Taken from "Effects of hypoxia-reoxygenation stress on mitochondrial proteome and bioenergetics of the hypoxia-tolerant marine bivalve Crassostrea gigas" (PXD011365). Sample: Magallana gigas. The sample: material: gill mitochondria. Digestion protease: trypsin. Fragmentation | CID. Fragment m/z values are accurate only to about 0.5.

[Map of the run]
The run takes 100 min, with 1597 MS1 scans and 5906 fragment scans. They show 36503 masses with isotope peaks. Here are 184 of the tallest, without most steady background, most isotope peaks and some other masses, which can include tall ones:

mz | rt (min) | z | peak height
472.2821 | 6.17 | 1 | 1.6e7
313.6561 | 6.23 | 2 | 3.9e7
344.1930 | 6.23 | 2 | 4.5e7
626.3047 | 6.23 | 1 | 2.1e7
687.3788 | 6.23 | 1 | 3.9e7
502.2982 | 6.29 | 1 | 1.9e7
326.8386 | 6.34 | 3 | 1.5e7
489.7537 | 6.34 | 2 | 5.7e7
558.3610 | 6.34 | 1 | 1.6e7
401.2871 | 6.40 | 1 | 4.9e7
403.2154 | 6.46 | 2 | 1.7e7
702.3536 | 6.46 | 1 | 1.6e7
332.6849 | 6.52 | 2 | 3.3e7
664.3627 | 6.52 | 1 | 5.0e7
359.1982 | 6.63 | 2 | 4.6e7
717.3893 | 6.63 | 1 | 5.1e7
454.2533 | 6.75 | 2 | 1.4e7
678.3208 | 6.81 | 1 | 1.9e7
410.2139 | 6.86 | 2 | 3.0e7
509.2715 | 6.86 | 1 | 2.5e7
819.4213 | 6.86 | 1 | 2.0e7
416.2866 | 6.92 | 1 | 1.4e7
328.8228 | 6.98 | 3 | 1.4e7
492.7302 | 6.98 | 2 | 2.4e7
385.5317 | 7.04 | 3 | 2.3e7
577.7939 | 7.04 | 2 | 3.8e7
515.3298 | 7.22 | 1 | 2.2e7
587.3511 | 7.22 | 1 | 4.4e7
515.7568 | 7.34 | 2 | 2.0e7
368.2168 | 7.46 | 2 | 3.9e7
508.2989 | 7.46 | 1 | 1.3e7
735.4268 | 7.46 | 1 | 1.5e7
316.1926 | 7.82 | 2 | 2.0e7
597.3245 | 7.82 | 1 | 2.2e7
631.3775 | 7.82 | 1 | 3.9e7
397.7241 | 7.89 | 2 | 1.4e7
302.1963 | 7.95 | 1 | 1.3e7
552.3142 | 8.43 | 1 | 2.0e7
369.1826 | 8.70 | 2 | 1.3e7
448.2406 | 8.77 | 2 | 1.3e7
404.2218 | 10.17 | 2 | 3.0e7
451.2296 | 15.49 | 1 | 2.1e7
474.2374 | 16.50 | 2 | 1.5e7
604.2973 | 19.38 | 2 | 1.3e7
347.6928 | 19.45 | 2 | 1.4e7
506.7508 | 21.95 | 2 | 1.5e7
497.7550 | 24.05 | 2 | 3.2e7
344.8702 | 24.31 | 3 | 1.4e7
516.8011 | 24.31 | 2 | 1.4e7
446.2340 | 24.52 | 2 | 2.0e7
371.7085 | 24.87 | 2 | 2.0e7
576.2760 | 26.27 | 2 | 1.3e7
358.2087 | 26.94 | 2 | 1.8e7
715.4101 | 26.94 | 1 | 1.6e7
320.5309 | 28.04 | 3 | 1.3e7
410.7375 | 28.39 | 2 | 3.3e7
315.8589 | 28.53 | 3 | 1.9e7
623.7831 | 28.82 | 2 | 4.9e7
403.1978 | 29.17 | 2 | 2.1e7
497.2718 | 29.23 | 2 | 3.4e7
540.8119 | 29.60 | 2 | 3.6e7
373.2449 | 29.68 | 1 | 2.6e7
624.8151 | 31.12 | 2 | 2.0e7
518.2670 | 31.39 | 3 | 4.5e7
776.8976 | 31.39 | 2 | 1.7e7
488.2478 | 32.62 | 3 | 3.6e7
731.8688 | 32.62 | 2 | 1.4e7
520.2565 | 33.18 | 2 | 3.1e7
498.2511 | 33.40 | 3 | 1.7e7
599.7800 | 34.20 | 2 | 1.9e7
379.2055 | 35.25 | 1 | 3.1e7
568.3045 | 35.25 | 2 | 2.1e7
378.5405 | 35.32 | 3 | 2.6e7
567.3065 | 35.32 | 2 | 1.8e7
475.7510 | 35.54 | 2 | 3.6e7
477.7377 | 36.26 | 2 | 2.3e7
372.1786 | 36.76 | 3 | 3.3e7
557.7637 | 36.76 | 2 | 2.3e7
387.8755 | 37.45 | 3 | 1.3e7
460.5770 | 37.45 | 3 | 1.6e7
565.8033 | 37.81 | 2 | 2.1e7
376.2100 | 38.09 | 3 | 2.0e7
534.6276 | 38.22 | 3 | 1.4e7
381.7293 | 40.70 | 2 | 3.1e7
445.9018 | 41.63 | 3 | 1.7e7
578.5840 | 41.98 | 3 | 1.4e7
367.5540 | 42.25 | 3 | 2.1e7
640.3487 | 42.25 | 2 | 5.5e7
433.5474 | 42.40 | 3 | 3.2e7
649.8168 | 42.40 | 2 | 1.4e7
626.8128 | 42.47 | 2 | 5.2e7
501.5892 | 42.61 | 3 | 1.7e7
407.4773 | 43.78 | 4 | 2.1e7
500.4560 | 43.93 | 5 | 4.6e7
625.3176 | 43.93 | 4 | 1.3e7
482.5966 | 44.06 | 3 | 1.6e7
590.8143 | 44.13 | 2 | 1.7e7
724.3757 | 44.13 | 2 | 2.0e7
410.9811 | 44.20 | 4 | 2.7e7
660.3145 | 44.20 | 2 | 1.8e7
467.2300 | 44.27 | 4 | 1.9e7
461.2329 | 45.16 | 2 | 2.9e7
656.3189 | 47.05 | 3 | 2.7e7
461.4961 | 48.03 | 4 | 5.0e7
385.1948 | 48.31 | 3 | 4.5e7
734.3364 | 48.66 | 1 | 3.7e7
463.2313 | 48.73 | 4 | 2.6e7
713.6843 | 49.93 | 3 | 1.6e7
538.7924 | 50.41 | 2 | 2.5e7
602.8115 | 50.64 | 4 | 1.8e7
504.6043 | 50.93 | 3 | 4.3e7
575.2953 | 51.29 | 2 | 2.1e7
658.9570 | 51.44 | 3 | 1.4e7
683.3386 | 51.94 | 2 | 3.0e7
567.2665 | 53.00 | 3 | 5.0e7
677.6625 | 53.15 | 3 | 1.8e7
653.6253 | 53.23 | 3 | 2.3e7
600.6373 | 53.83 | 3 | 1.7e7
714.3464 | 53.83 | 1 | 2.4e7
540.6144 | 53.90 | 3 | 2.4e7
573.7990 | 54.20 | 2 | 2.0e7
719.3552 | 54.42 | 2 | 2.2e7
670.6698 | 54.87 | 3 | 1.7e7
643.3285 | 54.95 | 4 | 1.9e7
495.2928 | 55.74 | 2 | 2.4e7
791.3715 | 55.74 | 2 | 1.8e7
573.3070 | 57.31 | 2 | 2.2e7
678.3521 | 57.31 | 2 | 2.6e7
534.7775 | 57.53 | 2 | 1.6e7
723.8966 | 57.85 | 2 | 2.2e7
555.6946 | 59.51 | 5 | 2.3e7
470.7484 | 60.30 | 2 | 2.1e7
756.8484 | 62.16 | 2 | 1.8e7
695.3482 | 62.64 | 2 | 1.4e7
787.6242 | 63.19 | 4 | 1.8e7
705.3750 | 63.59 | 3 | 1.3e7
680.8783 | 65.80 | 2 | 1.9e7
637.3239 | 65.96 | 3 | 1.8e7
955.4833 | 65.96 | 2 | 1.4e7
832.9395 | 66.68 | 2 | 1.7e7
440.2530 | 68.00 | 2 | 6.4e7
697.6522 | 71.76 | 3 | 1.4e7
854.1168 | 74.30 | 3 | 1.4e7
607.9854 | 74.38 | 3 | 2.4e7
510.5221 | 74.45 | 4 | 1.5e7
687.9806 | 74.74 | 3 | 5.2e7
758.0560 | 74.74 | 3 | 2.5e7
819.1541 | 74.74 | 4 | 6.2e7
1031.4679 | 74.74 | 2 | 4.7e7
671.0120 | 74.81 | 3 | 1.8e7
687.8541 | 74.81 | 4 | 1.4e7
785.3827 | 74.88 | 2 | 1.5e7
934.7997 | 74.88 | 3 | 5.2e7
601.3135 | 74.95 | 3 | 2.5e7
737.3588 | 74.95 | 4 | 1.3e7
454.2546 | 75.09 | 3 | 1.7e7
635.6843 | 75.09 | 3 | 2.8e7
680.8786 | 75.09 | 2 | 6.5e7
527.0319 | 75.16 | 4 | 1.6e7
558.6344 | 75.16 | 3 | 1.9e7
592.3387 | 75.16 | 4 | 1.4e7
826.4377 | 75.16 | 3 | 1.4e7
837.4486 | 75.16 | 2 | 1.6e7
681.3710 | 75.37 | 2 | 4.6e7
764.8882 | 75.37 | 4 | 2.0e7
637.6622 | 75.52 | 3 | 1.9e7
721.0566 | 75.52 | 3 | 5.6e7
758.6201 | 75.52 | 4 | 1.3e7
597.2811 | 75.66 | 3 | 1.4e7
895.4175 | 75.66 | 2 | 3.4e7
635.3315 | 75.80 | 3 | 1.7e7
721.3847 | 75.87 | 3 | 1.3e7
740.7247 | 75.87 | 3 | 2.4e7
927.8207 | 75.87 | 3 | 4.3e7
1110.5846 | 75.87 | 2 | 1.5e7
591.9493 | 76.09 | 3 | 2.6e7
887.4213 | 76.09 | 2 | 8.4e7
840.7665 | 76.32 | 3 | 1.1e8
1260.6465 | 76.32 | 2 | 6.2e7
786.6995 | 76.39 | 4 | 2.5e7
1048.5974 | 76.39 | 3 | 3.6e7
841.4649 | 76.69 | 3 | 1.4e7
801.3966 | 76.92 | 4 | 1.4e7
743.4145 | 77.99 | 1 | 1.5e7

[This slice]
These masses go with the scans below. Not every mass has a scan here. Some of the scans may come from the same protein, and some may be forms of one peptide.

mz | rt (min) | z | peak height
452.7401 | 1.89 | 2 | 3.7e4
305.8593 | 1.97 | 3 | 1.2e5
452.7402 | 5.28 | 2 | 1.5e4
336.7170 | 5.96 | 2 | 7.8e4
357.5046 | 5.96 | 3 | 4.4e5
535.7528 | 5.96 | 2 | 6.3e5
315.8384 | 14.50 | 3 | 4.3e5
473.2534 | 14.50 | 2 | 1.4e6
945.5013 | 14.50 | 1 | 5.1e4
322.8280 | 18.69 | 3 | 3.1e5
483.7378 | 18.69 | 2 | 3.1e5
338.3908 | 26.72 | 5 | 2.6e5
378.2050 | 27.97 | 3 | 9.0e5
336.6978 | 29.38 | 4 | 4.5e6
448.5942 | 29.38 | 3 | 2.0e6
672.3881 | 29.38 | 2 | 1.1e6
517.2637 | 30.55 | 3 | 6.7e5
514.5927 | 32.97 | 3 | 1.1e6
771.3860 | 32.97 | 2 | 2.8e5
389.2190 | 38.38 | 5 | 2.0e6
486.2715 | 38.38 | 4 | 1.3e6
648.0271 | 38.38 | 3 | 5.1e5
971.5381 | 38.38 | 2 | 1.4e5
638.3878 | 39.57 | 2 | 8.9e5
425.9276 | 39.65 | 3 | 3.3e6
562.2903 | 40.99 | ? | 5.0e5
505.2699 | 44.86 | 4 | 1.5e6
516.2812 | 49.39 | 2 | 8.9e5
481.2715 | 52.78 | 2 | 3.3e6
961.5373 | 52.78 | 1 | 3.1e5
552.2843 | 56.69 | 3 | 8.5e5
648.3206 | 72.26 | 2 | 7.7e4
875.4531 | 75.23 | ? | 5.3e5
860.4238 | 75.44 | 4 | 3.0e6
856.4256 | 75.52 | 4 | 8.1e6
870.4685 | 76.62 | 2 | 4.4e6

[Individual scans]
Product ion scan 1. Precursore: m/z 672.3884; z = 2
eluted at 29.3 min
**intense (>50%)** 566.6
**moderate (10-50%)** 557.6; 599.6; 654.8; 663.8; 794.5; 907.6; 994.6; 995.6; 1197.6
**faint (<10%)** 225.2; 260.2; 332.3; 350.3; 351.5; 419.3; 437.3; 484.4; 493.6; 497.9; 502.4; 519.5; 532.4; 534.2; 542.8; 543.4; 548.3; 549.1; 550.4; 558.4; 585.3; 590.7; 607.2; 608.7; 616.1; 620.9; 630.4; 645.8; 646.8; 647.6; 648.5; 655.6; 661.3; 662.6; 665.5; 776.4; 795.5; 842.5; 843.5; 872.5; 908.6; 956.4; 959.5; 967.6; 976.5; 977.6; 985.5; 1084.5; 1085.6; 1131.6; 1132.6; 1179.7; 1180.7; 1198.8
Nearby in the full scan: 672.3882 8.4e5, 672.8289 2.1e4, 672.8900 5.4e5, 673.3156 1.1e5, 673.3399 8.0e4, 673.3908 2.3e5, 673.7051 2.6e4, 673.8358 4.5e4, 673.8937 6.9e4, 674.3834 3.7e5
Top hit: LVHSLEYNKLK
Assignment confidence: firm, 99%
From: MD-2-related lipid-recognition domain-containing protein (CGI_10023300, K1RHT2, Magallana gigas)
Fragment ions: {"260.2": "y(2)", "502.4": "y(4)", "665.5": "y(5)", "794.5": "y(6)", "907.6": "y(7)", "994.6": "y(8)", "1131.6": "y(9)", "566.6": "y(9)++", "350.3": "b(3)", "437.3": "b(4)", "550.4": "b(5)", "842.5": "b(7)", "956.4": "b(8)", "1084.5": "b(9)", "1197.6": "b(10)", "599.6": "b(10)++", "484.4": "y(4)-H2O", "648.5": "y(5)-NH3", "976.5": "y(8)-H2O", "557.6": "y(9)-H2O++", "332.3": "b(3)-H2O", "532.4": "b(5)-H2O", "1179.7": "b(10)-H2O", "663.8": "parent-H2O++", "351.5": "b(3) isotope", "795.5": "y(6) isotope", "843.5": "b(7) isotope", "908.6": "y(7) isotope", "995.6": "y(8) isotope", "1085.6": "b(9) isotope", "1132.6": "y(9) isotope", "1198.8": "b(10) isotope"}

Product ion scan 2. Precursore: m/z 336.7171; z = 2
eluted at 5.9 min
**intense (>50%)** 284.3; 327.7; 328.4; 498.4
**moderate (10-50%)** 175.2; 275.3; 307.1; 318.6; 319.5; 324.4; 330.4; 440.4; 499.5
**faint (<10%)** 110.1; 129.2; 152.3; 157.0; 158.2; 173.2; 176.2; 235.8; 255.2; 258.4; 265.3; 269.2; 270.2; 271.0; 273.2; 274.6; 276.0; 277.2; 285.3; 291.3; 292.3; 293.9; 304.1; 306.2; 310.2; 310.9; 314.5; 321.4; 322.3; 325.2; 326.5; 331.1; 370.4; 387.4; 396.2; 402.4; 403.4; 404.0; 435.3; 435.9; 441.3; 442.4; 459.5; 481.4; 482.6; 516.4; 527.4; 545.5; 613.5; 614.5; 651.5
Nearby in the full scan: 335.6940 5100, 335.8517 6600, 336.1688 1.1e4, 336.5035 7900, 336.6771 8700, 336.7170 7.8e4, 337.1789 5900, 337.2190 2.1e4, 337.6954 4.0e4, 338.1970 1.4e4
Top hit: no reliable match

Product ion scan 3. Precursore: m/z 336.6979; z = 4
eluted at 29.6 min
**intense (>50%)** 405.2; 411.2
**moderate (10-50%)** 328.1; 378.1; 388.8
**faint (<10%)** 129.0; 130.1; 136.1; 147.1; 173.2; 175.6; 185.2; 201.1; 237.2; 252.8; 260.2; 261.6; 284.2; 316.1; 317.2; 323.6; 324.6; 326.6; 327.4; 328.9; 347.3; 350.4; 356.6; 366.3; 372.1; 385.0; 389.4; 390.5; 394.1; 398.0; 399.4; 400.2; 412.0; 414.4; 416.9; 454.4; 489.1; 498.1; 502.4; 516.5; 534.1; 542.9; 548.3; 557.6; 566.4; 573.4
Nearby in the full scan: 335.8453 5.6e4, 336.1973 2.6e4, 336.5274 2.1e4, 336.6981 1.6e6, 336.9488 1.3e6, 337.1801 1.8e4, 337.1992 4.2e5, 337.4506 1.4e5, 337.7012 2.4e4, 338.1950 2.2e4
Same neutral mass as scan 1, at another charge and at about the same time. Recurring here: that scan's b(3), y(2) and y(9)++.
Top hit: LVHSLEYNKLK
Assignment confidence: firm, 99%
From: MD-2-related lipid-recognition domain-containing protein (CGI_10023300, K1RHT2, Magallana gigas)
Fragment ions: {"147.1": "y(1)", "260.2": "y(2)", "398.0": "y(6)++", "454.4": "y(7)++", "498.1": "y(8)++", "566.4": "y(9)++", "378.1": "y(9)+++", "411.2": "y(10)+++", "350.4": "b(3)", "405.2": "y(10)-H2O+++"}

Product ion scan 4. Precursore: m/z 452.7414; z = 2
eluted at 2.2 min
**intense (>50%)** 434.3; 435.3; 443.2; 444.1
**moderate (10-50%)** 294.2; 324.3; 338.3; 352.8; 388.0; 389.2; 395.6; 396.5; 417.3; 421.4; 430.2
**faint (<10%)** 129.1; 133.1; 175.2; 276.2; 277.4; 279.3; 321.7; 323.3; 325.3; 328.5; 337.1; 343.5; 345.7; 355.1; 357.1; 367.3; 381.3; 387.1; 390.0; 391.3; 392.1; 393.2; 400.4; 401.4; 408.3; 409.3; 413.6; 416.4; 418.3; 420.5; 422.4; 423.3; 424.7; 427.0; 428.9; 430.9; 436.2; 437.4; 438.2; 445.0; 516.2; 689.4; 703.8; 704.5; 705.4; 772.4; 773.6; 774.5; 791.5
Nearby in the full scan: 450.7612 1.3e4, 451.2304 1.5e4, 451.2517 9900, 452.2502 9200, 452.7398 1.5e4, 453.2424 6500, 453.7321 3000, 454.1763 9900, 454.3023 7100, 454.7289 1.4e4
Top hit: ISAEDKKN
Assignment confidence: tentative, 40%
From: Signal peptidase complex subunit 2 (A0A8W8ITS6, Magallana gigas), if the peptide is right
Fragment ions: {"133.1": "y(1)", "389.2": "y(3)", "704.5": "y(6)", "352.8": "y(6)++", "791.5": "y(7)", "396.5": "y(7)++", "516.2": "b(5)", "772.4": "b(7)", "444.1": "parent-H2O++", "705.4": "y(6) isotope", "773.6": "b(7) isotope"}

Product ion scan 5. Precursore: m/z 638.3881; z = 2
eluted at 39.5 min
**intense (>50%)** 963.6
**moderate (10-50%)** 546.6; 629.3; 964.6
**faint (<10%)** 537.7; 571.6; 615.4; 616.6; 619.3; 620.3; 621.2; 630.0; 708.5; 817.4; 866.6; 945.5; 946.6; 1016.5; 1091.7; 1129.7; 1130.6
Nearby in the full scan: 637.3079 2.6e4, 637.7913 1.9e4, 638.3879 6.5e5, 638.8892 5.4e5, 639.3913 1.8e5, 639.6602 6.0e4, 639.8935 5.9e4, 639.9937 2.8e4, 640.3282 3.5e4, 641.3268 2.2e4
Top hit: ALKPGTYTIALK
Assignment confidence: firm, 99%
From: MD-2-related lipid-recognition domain-containing protein (CGI_10023300, K1RHT2, Magallana gigas)
Fragment ions: {"963.6": "y(9)", "546.6": "y(10)++", "1016.5": "b(10)", "1129.7": "b(11)", "629.3": "parent-H2O++", "964.6": "y(9) isotope", "1130.6": "b(11) isotope"}

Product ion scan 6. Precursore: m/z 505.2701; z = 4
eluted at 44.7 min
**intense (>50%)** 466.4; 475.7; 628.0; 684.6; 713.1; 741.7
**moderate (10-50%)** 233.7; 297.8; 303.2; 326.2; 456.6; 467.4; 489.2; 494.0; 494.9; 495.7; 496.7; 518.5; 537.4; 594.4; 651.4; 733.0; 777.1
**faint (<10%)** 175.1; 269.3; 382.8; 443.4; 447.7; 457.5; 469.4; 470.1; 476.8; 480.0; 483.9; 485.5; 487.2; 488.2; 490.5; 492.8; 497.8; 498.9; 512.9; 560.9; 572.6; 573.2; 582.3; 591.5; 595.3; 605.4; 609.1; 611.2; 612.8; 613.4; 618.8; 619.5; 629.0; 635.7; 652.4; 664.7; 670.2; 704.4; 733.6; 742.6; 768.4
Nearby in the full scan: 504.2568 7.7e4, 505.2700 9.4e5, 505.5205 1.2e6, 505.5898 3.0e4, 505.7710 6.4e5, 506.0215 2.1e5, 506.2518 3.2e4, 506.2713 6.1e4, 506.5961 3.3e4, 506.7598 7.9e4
Top hit: not identified

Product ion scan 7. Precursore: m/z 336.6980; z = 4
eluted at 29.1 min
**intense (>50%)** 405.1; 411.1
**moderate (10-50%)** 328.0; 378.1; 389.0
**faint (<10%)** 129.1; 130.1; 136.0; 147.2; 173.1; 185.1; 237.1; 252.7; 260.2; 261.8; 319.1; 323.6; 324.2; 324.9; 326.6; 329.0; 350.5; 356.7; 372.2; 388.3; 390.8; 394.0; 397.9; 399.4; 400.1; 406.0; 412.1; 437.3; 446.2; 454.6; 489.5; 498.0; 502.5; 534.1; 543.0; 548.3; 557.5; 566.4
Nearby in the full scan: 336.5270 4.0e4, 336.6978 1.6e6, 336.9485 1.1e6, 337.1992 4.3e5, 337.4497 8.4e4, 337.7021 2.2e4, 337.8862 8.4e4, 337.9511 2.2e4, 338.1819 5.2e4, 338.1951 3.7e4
Same precursor as scan 3. Recurring here: scan 3's y(2), y(6)++, y(8)++, y(9)++, y(9)+++ and y(10)+++.
Top hit: LVHSLEYNKLK
Assignment confidence: firm, 99%
From: MD-2-related lipid-recognition domain-containing protein (CGI_10023300, K1RHT2, Magallana gigas)
Fragment ions: {"260.2": "y(2)", "388.3": "y(3)", "397.9": "y(6)++", "498.0": "y(8)++", "566.4": "y(9)++", "378.1": "y(9)+++", "411.1": "y(10)+++", "129.1": "y(1)-H2O", "405.1": "y(10)-H2O+++", "389.0": "y(6)-H2O++ or y(6)-NH3++"}

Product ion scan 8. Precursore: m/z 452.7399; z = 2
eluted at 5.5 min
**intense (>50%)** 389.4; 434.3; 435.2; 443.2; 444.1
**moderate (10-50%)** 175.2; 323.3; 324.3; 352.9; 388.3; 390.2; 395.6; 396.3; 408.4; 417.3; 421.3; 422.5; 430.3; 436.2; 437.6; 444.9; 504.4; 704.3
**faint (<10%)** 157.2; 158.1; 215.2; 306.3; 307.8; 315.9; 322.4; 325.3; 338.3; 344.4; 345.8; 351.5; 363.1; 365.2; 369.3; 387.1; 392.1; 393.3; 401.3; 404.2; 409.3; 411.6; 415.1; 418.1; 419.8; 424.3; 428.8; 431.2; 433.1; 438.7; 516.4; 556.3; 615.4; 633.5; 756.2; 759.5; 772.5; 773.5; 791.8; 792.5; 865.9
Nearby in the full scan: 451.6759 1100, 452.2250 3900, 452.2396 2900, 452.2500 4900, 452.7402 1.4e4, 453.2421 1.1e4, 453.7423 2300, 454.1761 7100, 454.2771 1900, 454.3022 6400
Top hit: ISAEDKKN
Assignment confidence: good, 90%
From: Signal peptidase complex subunit 2 (A0A8W8ITS6, Magallana gigas)
Fragment ions: {"389.4": "y(3)", "504.4": "y(4)", "633.5": "y(5)", "704.3": "y(6)", "352.9": "y(6)++", "396.3": "y(7)++", "401.3": "b(4)", "516.4": "b(5)", "772.5": "b(7)", "615.4": "y(5)-H2O", "444.1": "parent-H2O++", "390.2": "y(3) isotope"}

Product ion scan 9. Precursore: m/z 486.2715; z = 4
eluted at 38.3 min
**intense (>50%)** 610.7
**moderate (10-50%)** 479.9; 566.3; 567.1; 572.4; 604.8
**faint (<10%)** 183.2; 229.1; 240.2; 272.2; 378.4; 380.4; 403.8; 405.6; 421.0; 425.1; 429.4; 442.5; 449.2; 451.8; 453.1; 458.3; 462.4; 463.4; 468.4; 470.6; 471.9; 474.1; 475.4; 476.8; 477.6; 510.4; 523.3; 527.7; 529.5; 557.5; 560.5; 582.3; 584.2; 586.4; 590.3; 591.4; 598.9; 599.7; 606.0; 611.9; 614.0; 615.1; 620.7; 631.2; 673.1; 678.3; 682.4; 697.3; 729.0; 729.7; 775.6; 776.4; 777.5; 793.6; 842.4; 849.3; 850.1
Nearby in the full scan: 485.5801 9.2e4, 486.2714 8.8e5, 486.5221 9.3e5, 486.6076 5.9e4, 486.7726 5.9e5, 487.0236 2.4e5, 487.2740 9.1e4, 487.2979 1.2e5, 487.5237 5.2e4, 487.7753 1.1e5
Top hit: IDEKPVKIDKWDSAAVK
Assignment confidence: firm, 99%
From: Signal peptidase complex subunit 2 (A0A8W8ITS6, Magallana gigas)
Fragment ions: {"475.4": "y(5)", "590.3": "y(6)", "776.4": "y(7)", "510.4": "y(9)++", "729.0": "y(13)++", "572.4": "y(15)+++", "610.7": "y(16)+++", "591.4": "y(6) isotope", "777.5": "y(7) isotope"}

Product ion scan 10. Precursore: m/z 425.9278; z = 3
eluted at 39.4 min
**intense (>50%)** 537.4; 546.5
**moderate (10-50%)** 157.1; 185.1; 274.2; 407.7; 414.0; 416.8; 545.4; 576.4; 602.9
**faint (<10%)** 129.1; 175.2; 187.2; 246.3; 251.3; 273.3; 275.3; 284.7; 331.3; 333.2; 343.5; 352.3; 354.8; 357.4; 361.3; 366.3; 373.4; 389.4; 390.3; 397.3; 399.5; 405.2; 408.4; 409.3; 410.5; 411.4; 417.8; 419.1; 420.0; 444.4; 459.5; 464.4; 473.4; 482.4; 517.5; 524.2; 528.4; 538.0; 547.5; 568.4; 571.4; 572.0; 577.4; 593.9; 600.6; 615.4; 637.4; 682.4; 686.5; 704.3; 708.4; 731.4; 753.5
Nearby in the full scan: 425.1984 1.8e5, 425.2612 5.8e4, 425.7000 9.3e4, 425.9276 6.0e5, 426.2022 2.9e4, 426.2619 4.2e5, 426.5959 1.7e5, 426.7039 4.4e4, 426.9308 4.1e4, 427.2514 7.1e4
Top hit: ALKPGTYTIALK
Assignment confidence: firm, 99%
From: MD-2-related lipid-recognition domain-containing protein (CGI_10023300, K1RHT2, Magallana gigas)
Fragment ions: {"331.3": "y(3)", "444.4": "y(4)", "545.4": "y(5)", "708.4": "y(6)", "354.8": "y(6)++", "482.4": "y(9)++", "546.5": "y(10)++", "602.9": "y(11)++", "185.1": "b(2)", "568.4": "b(6)", "284.7": "b(6)++", "731.4": "b(7)", "366.3": "b(7)++", "416.8": "b(8)++", "537.4": "y(10)-H2O++", "407.7": "b(8)-H2O++", "157.1": "b(3)++ or a(2)"}

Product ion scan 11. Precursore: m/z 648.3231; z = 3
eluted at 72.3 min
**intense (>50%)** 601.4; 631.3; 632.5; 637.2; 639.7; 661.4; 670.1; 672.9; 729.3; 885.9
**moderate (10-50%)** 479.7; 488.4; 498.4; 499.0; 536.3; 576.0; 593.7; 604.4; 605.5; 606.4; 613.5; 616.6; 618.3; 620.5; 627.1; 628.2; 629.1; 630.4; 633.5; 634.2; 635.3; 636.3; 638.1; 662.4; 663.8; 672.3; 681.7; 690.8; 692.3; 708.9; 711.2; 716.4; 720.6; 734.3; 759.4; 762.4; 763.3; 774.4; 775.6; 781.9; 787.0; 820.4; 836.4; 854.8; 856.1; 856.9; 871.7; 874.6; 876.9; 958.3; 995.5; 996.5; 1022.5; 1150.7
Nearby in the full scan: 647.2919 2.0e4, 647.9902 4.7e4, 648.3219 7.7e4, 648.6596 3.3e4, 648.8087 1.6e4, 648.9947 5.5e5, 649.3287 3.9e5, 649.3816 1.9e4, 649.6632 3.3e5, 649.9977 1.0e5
Top hit: VTDKVYFDISIGGEDAGR at M+1
Assignment confidence: fair, 65%
From: Peptidyl-prolyl cis-trans isomerase (A0A8W8HZN8, Magallana gigas), if the peptide is right
Fragment ions: {"604.4": "y(6)", "661.4": "y(7)", "774.4": "y(8)", "871.7": "y(16)++", "670.1": "b(12)++", "820.4": "b(15)++", "856.1": "b(16)++", "632.5": "b(11)-H2O++", "605.5": "y(6) isotope", "662.4": "y(7) isotope"}

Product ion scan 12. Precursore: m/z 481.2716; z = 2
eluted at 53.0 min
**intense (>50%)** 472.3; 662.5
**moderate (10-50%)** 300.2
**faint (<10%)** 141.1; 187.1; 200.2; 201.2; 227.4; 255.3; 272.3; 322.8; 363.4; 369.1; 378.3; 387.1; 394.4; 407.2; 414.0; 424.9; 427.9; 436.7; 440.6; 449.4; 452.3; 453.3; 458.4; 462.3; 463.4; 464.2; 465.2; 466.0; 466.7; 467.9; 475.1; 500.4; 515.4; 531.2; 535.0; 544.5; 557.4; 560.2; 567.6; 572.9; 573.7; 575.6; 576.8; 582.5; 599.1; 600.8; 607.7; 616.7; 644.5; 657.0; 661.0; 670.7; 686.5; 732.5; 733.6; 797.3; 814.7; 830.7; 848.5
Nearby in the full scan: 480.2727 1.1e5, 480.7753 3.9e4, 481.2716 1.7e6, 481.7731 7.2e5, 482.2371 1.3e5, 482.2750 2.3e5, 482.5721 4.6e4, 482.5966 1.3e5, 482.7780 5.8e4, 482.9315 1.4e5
Top hit: LWSLVSEK
Assignment confidence: firm, 99%
From: Large ribosomal subunit protein uL15 (CGI_10013084, K1RB07, Magallana gigas)
Fragment ions: {"363.4": "y(3)", "462.3": "y(4)", "575.6": "y(5)", "662.5": "y(6)", "848.5": "y(7)", "300.2": "b(2)", "387.1": "b(3)", "644.5": "y(6)-H2O", "272.3": "a(2)", "472.3": "parent-H2O++"}

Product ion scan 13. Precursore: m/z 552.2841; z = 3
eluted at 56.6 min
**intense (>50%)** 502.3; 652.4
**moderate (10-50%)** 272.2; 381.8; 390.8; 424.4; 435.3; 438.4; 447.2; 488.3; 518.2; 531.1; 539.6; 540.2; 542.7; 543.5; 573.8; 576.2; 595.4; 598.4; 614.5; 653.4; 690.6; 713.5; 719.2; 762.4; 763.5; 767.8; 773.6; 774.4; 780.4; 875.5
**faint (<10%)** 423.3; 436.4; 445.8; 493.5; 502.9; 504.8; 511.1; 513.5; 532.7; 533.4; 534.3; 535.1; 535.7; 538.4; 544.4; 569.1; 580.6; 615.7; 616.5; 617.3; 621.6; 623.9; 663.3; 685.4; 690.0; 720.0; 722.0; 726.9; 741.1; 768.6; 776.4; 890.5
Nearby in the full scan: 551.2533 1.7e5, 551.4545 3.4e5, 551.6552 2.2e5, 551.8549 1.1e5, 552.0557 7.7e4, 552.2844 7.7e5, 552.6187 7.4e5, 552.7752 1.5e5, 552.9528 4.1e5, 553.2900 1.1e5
Top hit: VIRDFMIQGGDFTR
Assignment confidence: firm, 99%
From: Peptidyl-prolyl cis-trans isomerase (A0A8W8HZN8, Magallana gigas)
Fragment ions: {"423.3": "y(3)", "538.4": "y(4)", "595.4": "y(5)", "652.4": "y(6)", "780.4": "y(7)", "390.8": "y(7)++", "447.2": "y(8)++", "722.0": "y(12)++", "762.4": "b(6)", "875.5": "b(7)", "502.3": "b(8)++", "531.1": "b(9)++", "690.6": "b(12)++", "741.1": "b(13)++", "493.5": "b(8)-H2O++", "381.8": "b(6)++ or y(7)-H2O++", "438.4": "b(7)++ or y(8)-H2O++", "653.4": "y(6) isotope", "763.5": "b(6) isotope"}

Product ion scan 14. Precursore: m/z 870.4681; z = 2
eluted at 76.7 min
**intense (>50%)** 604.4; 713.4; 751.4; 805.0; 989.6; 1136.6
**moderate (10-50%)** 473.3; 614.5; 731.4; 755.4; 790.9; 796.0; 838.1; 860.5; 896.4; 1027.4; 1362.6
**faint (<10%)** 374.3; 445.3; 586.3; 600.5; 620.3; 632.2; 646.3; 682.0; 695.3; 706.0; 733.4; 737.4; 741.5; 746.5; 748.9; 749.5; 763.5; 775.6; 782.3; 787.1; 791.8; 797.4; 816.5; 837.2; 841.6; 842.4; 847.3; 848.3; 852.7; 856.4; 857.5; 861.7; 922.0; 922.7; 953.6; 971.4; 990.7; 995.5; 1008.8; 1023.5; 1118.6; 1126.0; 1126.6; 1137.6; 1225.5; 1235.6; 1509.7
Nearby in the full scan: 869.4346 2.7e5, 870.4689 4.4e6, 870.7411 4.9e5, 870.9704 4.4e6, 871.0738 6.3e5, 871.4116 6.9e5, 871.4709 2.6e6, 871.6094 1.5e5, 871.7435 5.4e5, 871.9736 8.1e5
Top hit: LTGKDVVFEFPEFVL
Assignment confidence: firm, 99%
From: 40S ribosomal protein S7 (A0A8W8L439, Magallana gigas)
Fragment ions: {"604.4": "y(5)", "751.4": "y(6)", "1027.4": "y(8)", "1126.6": "y(9)", "763.5": "y(13)++", "614.5": "b(6)", "713.4": "b(7)", "860.5": "b(8)", "989.6": "b(9)", "1136.6": "b(10)", "1362.6": "b(12)", "1509.7": "b(13)", "755.4": "b(13)++", "733.4": "y(6)-H2O", "842.4": "b(8)-H2O", "971.4": "b(9)-H2O", "1118.6": "b(10)-H2O", "796.0": "b(14)-H2O++", "805.0": "b(14)++ or y(14)-H2O++", "990.7": "b(9) isotope", "1137.6": "b(10) isotope"}

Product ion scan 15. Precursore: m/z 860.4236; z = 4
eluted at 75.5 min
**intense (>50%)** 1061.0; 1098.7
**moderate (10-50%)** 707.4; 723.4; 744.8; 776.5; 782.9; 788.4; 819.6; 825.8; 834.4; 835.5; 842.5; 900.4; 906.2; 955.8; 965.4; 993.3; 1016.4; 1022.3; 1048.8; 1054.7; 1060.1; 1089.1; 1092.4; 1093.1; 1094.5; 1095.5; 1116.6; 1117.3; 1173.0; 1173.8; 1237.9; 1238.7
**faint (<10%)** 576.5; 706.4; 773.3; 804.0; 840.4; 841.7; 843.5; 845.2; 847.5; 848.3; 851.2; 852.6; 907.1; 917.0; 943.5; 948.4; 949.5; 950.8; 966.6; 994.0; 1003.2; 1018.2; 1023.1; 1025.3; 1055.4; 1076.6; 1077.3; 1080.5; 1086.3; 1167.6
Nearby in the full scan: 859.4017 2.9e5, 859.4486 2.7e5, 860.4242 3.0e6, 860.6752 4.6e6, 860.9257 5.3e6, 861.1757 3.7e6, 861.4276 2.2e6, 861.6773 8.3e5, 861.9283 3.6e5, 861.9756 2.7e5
Top hit: IM(ox)KPQGEKPDEFESSISQALLELEM(ox)NSDLK
Assignment confidence: good, 90%
From: 40S ribosomal protein S7 (A0A8W8L439, Magallana gigas)
Fragment ions: {"576.5": "y(5)", "723.4": "y(6)", "965.4": "y(8)", "1094.5": "y(9)", "804.0": "y(14)++", "1025.3": "b(9)", "917.0": "b(16)++", "1060.1": "b(19)++", "1116.6": "b(20)++", "1173.0": "b(21)++", "1237.9": "b(22)++", "825.8": "b(22)+++", "1061.0": "b(28)+++", "834.4": "y(7)-H2O", "948.4": "y(8)-NH3", "835.5": "y(7)-H2O isotope", "966.6": "y(8) isotope", "1095.5": "y(9) isotope"}

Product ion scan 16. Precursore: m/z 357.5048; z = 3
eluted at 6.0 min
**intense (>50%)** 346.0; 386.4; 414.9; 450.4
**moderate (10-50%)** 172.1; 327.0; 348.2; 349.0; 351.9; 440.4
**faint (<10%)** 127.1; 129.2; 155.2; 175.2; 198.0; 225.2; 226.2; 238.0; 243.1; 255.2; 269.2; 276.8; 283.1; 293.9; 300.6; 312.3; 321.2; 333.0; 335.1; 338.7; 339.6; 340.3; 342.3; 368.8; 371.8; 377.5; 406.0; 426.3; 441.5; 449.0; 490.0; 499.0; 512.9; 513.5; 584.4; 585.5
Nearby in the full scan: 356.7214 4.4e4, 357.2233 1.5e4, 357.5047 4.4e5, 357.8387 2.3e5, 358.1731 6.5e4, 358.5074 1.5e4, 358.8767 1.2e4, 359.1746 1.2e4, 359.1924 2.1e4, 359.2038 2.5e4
Top hit: GNAGGQHHHR
Assignment confidence: firm, 99%
From: Large ribosomal subunit protein uL15 (CGI_10013084, K1RB07, Magallana gigas)
Fragment ions: {"175.2": "y(1)", "386.4": "y(6)++", "414.9": "y(7)++", "450.4": "y(8)++", "172.1": "b(2)", "283.1": "b(4)-NH3", "351.9": "parent-H2O+++"}

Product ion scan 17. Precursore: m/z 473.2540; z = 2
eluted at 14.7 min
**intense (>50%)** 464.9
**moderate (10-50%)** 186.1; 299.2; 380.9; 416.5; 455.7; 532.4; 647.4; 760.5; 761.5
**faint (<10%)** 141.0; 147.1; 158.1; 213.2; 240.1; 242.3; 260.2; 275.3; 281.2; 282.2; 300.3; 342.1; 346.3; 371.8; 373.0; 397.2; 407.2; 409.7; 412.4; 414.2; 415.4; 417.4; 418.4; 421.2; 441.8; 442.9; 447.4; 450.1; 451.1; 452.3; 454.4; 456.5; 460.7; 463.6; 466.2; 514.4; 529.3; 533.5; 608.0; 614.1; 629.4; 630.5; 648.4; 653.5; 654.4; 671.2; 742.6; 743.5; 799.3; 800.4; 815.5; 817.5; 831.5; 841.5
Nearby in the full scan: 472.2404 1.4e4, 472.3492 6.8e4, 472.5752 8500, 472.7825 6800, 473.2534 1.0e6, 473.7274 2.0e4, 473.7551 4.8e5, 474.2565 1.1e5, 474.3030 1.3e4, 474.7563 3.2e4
Top hit: NALDDAAKK
Assignment confidence: firm, 99%
From: Signal peptidase complex subunit 2 (A0A8W8ITS6, Magallana gigas)
Fragment ions: {"147.1": "y(1)", "532.4": "y(5)", "647.4": "y(6)", "760.5": "y(7)", "380.9": "y(7)++", "416.5": "y(8)++", "186.1": "b(2)", "299.2": "b(3)", "414.2": "b(4)", "529.3": "b(5)", "671.2": "b(7)", "629.4": "y(6)-H2O", "742.6": "y(7)-H2O", "281.2": "b(3)-H2O", "654.4": "b(7)-NH3", "158.1": "a(2)", "415.4": "b(4) isotope", "533.5": "y(5) isotope", "630.5": "y(6)-H2O isotope", "648.4": "y(6) isotope", "761.5": "y(7) isotope"}

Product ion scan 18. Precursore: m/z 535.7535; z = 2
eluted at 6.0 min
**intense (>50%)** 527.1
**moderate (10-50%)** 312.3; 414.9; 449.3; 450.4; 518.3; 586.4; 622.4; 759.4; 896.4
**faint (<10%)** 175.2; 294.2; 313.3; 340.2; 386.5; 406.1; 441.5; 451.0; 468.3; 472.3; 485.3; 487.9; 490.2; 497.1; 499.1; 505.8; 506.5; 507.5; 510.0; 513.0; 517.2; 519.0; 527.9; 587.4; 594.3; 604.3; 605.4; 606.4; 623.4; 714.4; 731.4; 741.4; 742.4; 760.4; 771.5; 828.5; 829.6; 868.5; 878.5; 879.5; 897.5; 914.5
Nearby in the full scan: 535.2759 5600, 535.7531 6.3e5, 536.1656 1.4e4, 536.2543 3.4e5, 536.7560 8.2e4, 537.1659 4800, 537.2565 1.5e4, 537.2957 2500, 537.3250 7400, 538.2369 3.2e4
Same neutral mass as scan 16, in a different charge state and at about the same time. Recurring here: scan 16's y(1), y(6)++ and y(7)++.
Top hit: GNAGGQHHHR
Assignment confidence: firm, 99%
From: Large ribosomal subunit protein uL15 (CGI_10013084, K1RB07, Magallana gigas)
Fragment ions: {"175.2": "y(1)", "312.3": "y(2)", "449.3": "y(3)", "586.4": "y(4)", "714.4": "y(5)", "771.5": "y(6)", "386.5": "y(6)++", "828.5": "y(7)", "414.9": "y(7)++", "485.3": "b(6)", "622.4": "b(7)", "759.4": "b(8)", "896.4": "b(9)", "294.2": "y(2)-H2O", "604.3": "b(7)-H2O", "605.4": "b(7)-NH3", "741.4": "b(8)-H2O", "742.4": "b(8)-NH3", "878.5": "b(9)-H2O", "731.4": "a(8)", "527.1": "parent-H2O++", "587.4": "y(4) isotope", "606.4": "b(7)-NH3 isotope", "623.4": "b(7) isotope", "760.4": "b(8) isotope", "829.6": "y(7) isotope", "897.5": "b(9) isotope"}

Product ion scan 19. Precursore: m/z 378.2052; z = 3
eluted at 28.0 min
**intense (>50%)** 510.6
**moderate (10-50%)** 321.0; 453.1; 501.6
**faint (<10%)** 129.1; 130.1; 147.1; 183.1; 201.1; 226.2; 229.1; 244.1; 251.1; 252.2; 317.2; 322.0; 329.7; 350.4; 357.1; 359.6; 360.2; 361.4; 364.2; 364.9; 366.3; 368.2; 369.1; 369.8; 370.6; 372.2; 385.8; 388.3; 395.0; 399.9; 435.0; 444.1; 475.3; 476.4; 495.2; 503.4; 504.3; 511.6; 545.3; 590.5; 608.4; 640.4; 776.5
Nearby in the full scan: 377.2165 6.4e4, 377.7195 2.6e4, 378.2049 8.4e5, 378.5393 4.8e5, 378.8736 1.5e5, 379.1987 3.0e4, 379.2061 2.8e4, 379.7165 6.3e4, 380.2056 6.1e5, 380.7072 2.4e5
Against scan 9, this peptide measures about 809.46 Da lighter. The peaks in common include scan 9's y(5), y(7) and y(9)++.
Top hit: IDKWDSAAVK
Assignment confidence: firm, 99%
From: Signal peptidase complex subunit 2 (A0A8W8ITS6, Magallana gigas)
Fragment ions: {"317.2": "y(3)", "388.3": "y(4)", "475.3": "y(5)", "776.5": "y(7)", "453.1": "y(8)++", "510.6": "y(9)++", "329.7": "b(5)++", "364.2": "b(6)-H2O++", "321.0": "b(5)-H2O++ or b(5)-NH3++", "501.6": "y(9)-H2O++ or y(9)-NH3++", "476.4": "y(5) isotope"}

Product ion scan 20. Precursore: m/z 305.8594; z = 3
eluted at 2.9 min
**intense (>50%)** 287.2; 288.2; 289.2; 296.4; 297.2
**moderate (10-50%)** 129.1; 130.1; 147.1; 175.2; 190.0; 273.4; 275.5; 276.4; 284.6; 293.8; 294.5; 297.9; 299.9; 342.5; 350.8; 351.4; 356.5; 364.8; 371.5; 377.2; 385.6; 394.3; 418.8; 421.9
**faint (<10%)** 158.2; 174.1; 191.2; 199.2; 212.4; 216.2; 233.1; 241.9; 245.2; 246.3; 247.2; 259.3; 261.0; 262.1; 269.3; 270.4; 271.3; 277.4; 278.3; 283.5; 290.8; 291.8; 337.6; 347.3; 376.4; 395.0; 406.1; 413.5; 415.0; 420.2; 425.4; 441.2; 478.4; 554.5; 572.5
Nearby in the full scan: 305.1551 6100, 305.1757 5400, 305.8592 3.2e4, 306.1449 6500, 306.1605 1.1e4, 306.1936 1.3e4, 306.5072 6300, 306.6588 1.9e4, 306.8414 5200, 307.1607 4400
Top hit: unassigned

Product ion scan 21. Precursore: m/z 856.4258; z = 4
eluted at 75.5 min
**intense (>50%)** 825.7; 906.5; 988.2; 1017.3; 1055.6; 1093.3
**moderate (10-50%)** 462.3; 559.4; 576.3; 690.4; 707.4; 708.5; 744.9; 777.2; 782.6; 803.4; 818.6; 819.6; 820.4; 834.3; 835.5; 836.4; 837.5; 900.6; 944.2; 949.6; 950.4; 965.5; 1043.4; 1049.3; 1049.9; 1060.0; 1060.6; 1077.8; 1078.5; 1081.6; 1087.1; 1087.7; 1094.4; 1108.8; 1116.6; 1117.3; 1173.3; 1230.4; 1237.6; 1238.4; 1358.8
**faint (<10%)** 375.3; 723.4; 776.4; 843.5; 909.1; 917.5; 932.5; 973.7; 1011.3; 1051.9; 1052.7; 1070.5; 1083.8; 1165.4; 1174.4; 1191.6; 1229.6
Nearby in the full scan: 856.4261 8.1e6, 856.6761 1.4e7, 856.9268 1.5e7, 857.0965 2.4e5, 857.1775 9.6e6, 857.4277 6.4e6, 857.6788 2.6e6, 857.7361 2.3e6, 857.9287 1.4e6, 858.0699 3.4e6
Compared with scan 15, this peptide measures about 15.99 Da lighter. Shared peaks include that scan's b(19)++, b(20)++, b(21)++, b(22)++, b(22)+++ and y(5). Shifted by that mass: that scan's y(6) to 707.4, y(8) to 949.6, y(9) to 1078.5.
Top hit: IM(ox)KPQGEKPDEFESSISQALLELEMNSDLK
Assignment confidence: good, 90%
From: 40S ribosomal protein S7 (A0A8W8L439, Magallana gigas)
Fragment ions: {"375.3": "y(3)", "462.3": "y(4)", "576.3": "y(5)", "707.4": "y(6)", "836.4": "y(7)", "949.6": "y(8)", "1078.5": "y(9)", "1191.6": "y(10)", "1077.8": "y(19)++", "1060.0": "b(19)++", "1116.6": "b(20)++", "744.9": "b(20)+++", "1173.3": "b(21)++", "1237.6": "b(22)++", "825.7": "b(22)+++", "906.5": "b(24)+++", "988.2": "b(26)+++", "1093.3": "b(29)+++", "690.4": "y(6)-NH3", "932.5": "y(8)-NH3", "782.6": "b(21)+++ or b(7)-H2O", "1358.8": "b(24)++ or y(12)-NH3", "708.5": "y(6) isotope", "837.5": "y(7) isotope"}

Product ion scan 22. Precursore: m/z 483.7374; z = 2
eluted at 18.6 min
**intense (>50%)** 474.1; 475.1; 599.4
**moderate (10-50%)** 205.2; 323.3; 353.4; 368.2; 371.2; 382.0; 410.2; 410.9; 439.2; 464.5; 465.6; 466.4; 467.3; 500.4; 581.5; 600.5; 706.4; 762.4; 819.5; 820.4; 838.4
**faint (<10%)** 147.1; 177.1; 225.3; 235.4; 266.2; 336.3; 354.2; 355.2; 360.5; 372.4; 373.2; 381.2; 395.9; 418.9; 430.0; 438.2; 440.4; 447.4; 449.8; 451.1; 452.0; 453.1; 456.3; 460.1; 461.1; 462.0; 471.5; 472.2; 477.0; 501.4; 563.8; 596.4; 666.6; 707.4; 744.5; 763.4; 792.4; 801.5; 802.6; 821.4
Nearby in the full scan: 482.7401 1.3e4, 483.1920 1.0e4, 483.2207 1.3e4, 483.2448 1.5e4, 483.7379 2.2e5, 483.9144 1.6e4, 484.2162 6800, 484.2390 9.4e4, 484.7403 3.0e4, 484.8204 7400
Top hit: FGYVESHK
Assignment confidence: firm, 99%
From: Signal peptidase complex subunit 2 (A0A8W8ITS6, Magallana gigas)
Fragment ions: {"147.1": "y(1)", "371.2": "y(3)", "500.4": "y(4)", "599.4": "y(5)", "762.4": "y(6)", "382.0": "y(6)++", "819.5": "y(7)", "410.2": "y(7)++", "205.2": "b(2)", "368.2": "b(3)", "467.3": "b(4)", "596.4": "b(5)", "266.2": "y(2)-H2O", "581.5": "y(5)-H2O", "744.5": "y(6)-H2O", "801.5": "y(7)-H2O", "177.1": "a(2)", "792.4": "a(7)", "372.4": "y(3) isotope", "501.4": "y(4) isotope", "600.5": "y(5) isotope", "763.4": "y(6) isotope"}

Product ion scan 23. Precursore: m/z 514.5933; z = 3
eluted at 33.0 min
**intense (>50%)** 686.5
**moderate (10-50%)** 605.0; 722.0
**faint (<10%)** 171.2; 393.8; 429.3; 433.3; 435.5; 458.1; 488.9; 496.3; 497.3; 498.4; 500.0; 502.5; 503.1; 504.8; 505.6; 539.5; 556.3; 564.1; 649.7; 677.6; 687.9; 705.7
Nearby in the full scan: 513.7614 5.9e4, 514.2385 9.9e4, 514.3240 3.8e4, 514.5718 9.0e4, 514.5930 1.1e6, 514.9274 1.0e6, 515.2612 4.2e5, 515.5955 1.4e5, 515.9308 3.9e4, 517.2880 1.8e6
Top hit: VAYMTTESELNKR
Assignment confidence: good, 90%
From: Counting factor associated protein D (A0A8W8NL12, Magallana gigas)
Fragment ions: {"539.5": "y(9)++", "605.0": "y(10)++", "686.5": "y(11)++", "458.1": "y(11)+++", "722.0": "y(12)++", "171.2": "b(2)", "429.3": "y(7)-H2O++", "677.6": "y(11)-H2O++"}

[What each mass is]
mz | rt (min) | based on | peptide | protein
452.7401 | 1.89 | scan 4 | ISAEDKKN (only a guess) | Signal peptidase complex subunit 2 (A0A8W8ITS6), if the peptide is right
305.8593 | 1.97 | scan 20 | unassigned | -
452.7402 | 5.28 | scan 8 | ISAEDKKN | Signal peptidase complex subunit 2 (A0A8W8ITS6)
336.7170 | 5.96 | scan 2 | unassigned | -
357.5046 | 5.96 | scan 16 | GNAGGQHHHR | Large ribosomal subunit protein uL15 (K1RB07)
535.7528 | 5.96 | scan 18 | GNAGGQHHHR | Large ribosomal subunit protein uL15 (K1RB07)
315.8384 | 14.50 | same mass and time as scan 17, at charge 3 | NALDDAAKK | Signal peptidase complex subunit 2 (A0A8W8ITS6)
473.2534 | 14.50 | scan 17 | NALDDAAKK | Signal peptidase complex subunit 2 (A0A8W8ITS6)
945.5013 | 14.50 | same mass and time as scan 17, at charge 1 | NALDDAAKK | Signal peptidase complex subunit 2 (A0A8W8ITS6)
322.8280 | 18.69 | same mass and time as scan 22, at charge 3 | FGYVESHK | Signal peptidase complex subunit 2 (A0A8W8ITS6)
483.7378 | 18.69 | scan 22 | FGYVESHK | Signal peptidase complex subunit 2 (A0A8W8ITS6)
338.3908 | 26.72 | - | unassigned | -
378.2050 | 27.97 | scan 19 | IDKWDSAAVK | Signal peptidase complex subunit 2 (A0A8W8ITS6)
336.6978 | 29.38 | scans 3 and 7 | LVHSLEYNKLK | MD-2-related lipid-recognition domain-containing protein (K1RHT2)
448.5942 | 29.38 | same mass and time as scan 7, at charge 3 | LVHSLEYNKLK | MD-2-related lipid-recognition domain-containing protein (K1RHT2)
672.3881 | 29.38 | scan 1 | LVHSLEYNKLK | MD-2-related lipid-recognition domain-containing protein (K1RHT2)
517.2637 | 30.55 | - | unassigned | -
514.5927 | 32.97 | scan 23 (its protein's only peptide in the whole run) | VAYMTTESELNKR | Counting factor associated protein D (A0A8W8NL12) (rests on one peptide)
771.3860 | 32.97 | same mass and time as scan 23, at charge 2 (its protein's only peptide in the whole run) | VAYMTTESELNKR | Counting factor associated protein D (A0A8W8NL12) (rests on one peptide)
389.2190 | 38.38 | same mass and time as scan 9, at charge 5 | IDEKPVKIDKWDSAAVK | Signal peptidase complex subunit 2 (A0A8W8ITS6)
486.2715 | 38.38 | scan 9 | IDEKPVKIDKWDSAAVK | Signal peptidase complex subunit 2 (A0A8W8ITS6)
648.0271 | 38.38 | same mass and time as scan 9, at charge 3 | IDEKPVKIDKWDSAAVK | Signal peptidase complex subunit 2 (A0A8W8ITS6)
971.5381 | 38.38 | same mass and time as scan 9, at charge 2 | IDEKPVKIDKWDSAAVK | Signal peptidase complex subunit 2 (A0A8W8ITS6)
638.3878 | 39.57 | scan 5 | ALKPGTYTIALK | MD-2-related lipid-recognition domain-containing protein (K1RHT2)
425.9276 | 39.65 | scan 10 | ALKPGTYTIALK | MD-2-related lipid-recognition domain-containing protein (K1RHT2)
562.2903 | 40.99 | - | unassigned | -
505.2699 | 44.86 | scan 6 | unassigned | -
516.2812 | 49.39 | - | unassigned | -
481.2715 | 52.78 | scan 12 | LWSLVSEK | Large ribosomal subunit protein uL15 (K1RB07)
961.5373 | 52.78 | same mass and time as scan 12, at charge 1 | LWSLVSEK | Large ribosomal subunit protein uL15 (K1RB07)
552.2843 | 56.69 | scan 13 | VIRDFMIQGGDFTR | Peptidyl-prolyl cis-trans isomerase (A0A8W8HZN8)
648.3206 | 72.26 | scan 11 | VTDKVYFDISIGGEDAGR at M+1 (uncertain) | Peptidyl-prolyl cis-trans isomerase (A0A8W8HZN8), if the peptide is right
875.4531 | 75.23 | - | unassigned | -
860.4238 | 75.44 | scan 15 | IM(ox)KPQGEKPDEFESSISQALLELEM(ox)NSDLK | 40S ribosomal protein S7 (A0A8W8L439)
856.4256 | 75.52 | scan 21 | IM(ox)KPQGEKPDEFESSISQALLELEMNSDLK | 40S ribosomal protein S7 (A0A8W8L439)
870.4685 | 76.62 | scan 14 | LTGKDVVFEFPEFVL | 40S ribosomal protein S7 (A0A8W8L439)

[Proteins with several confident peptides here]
- Scans 1, 3, 5, 7 and 10: 2 peptides of MD-2-related lipid-recognition domain-containing protein (CGI_10023300, K1RHT2, Magallana gigas). These scans cover residues 799-821 of its 843 residues.
- Scans 8, 9, 17, 19 and 22: 5 peptides of Signal peptidase complex subunit 2 (A0A8W8ITS6, Magallana gigas). These scans cover residues 17-42, 48-55 and 195-202 of its 202 residues. Scan 4 may belong here too.
- Scans 12, 16 and 18: 2 peptides of Large ribosomal subunit protein uL15 (CGI_10013084, K1RB07, Magallana gigas). These scans cover residues 55-64 and 100-107 of its 364 residues.
- Scans 14, 15 and 21: 2 peptides of 40S ribosomal protein S7 (A0A8W8L439, Magallana gigas). These scans cover residues 56-85 and 226-240 of its 240 residues.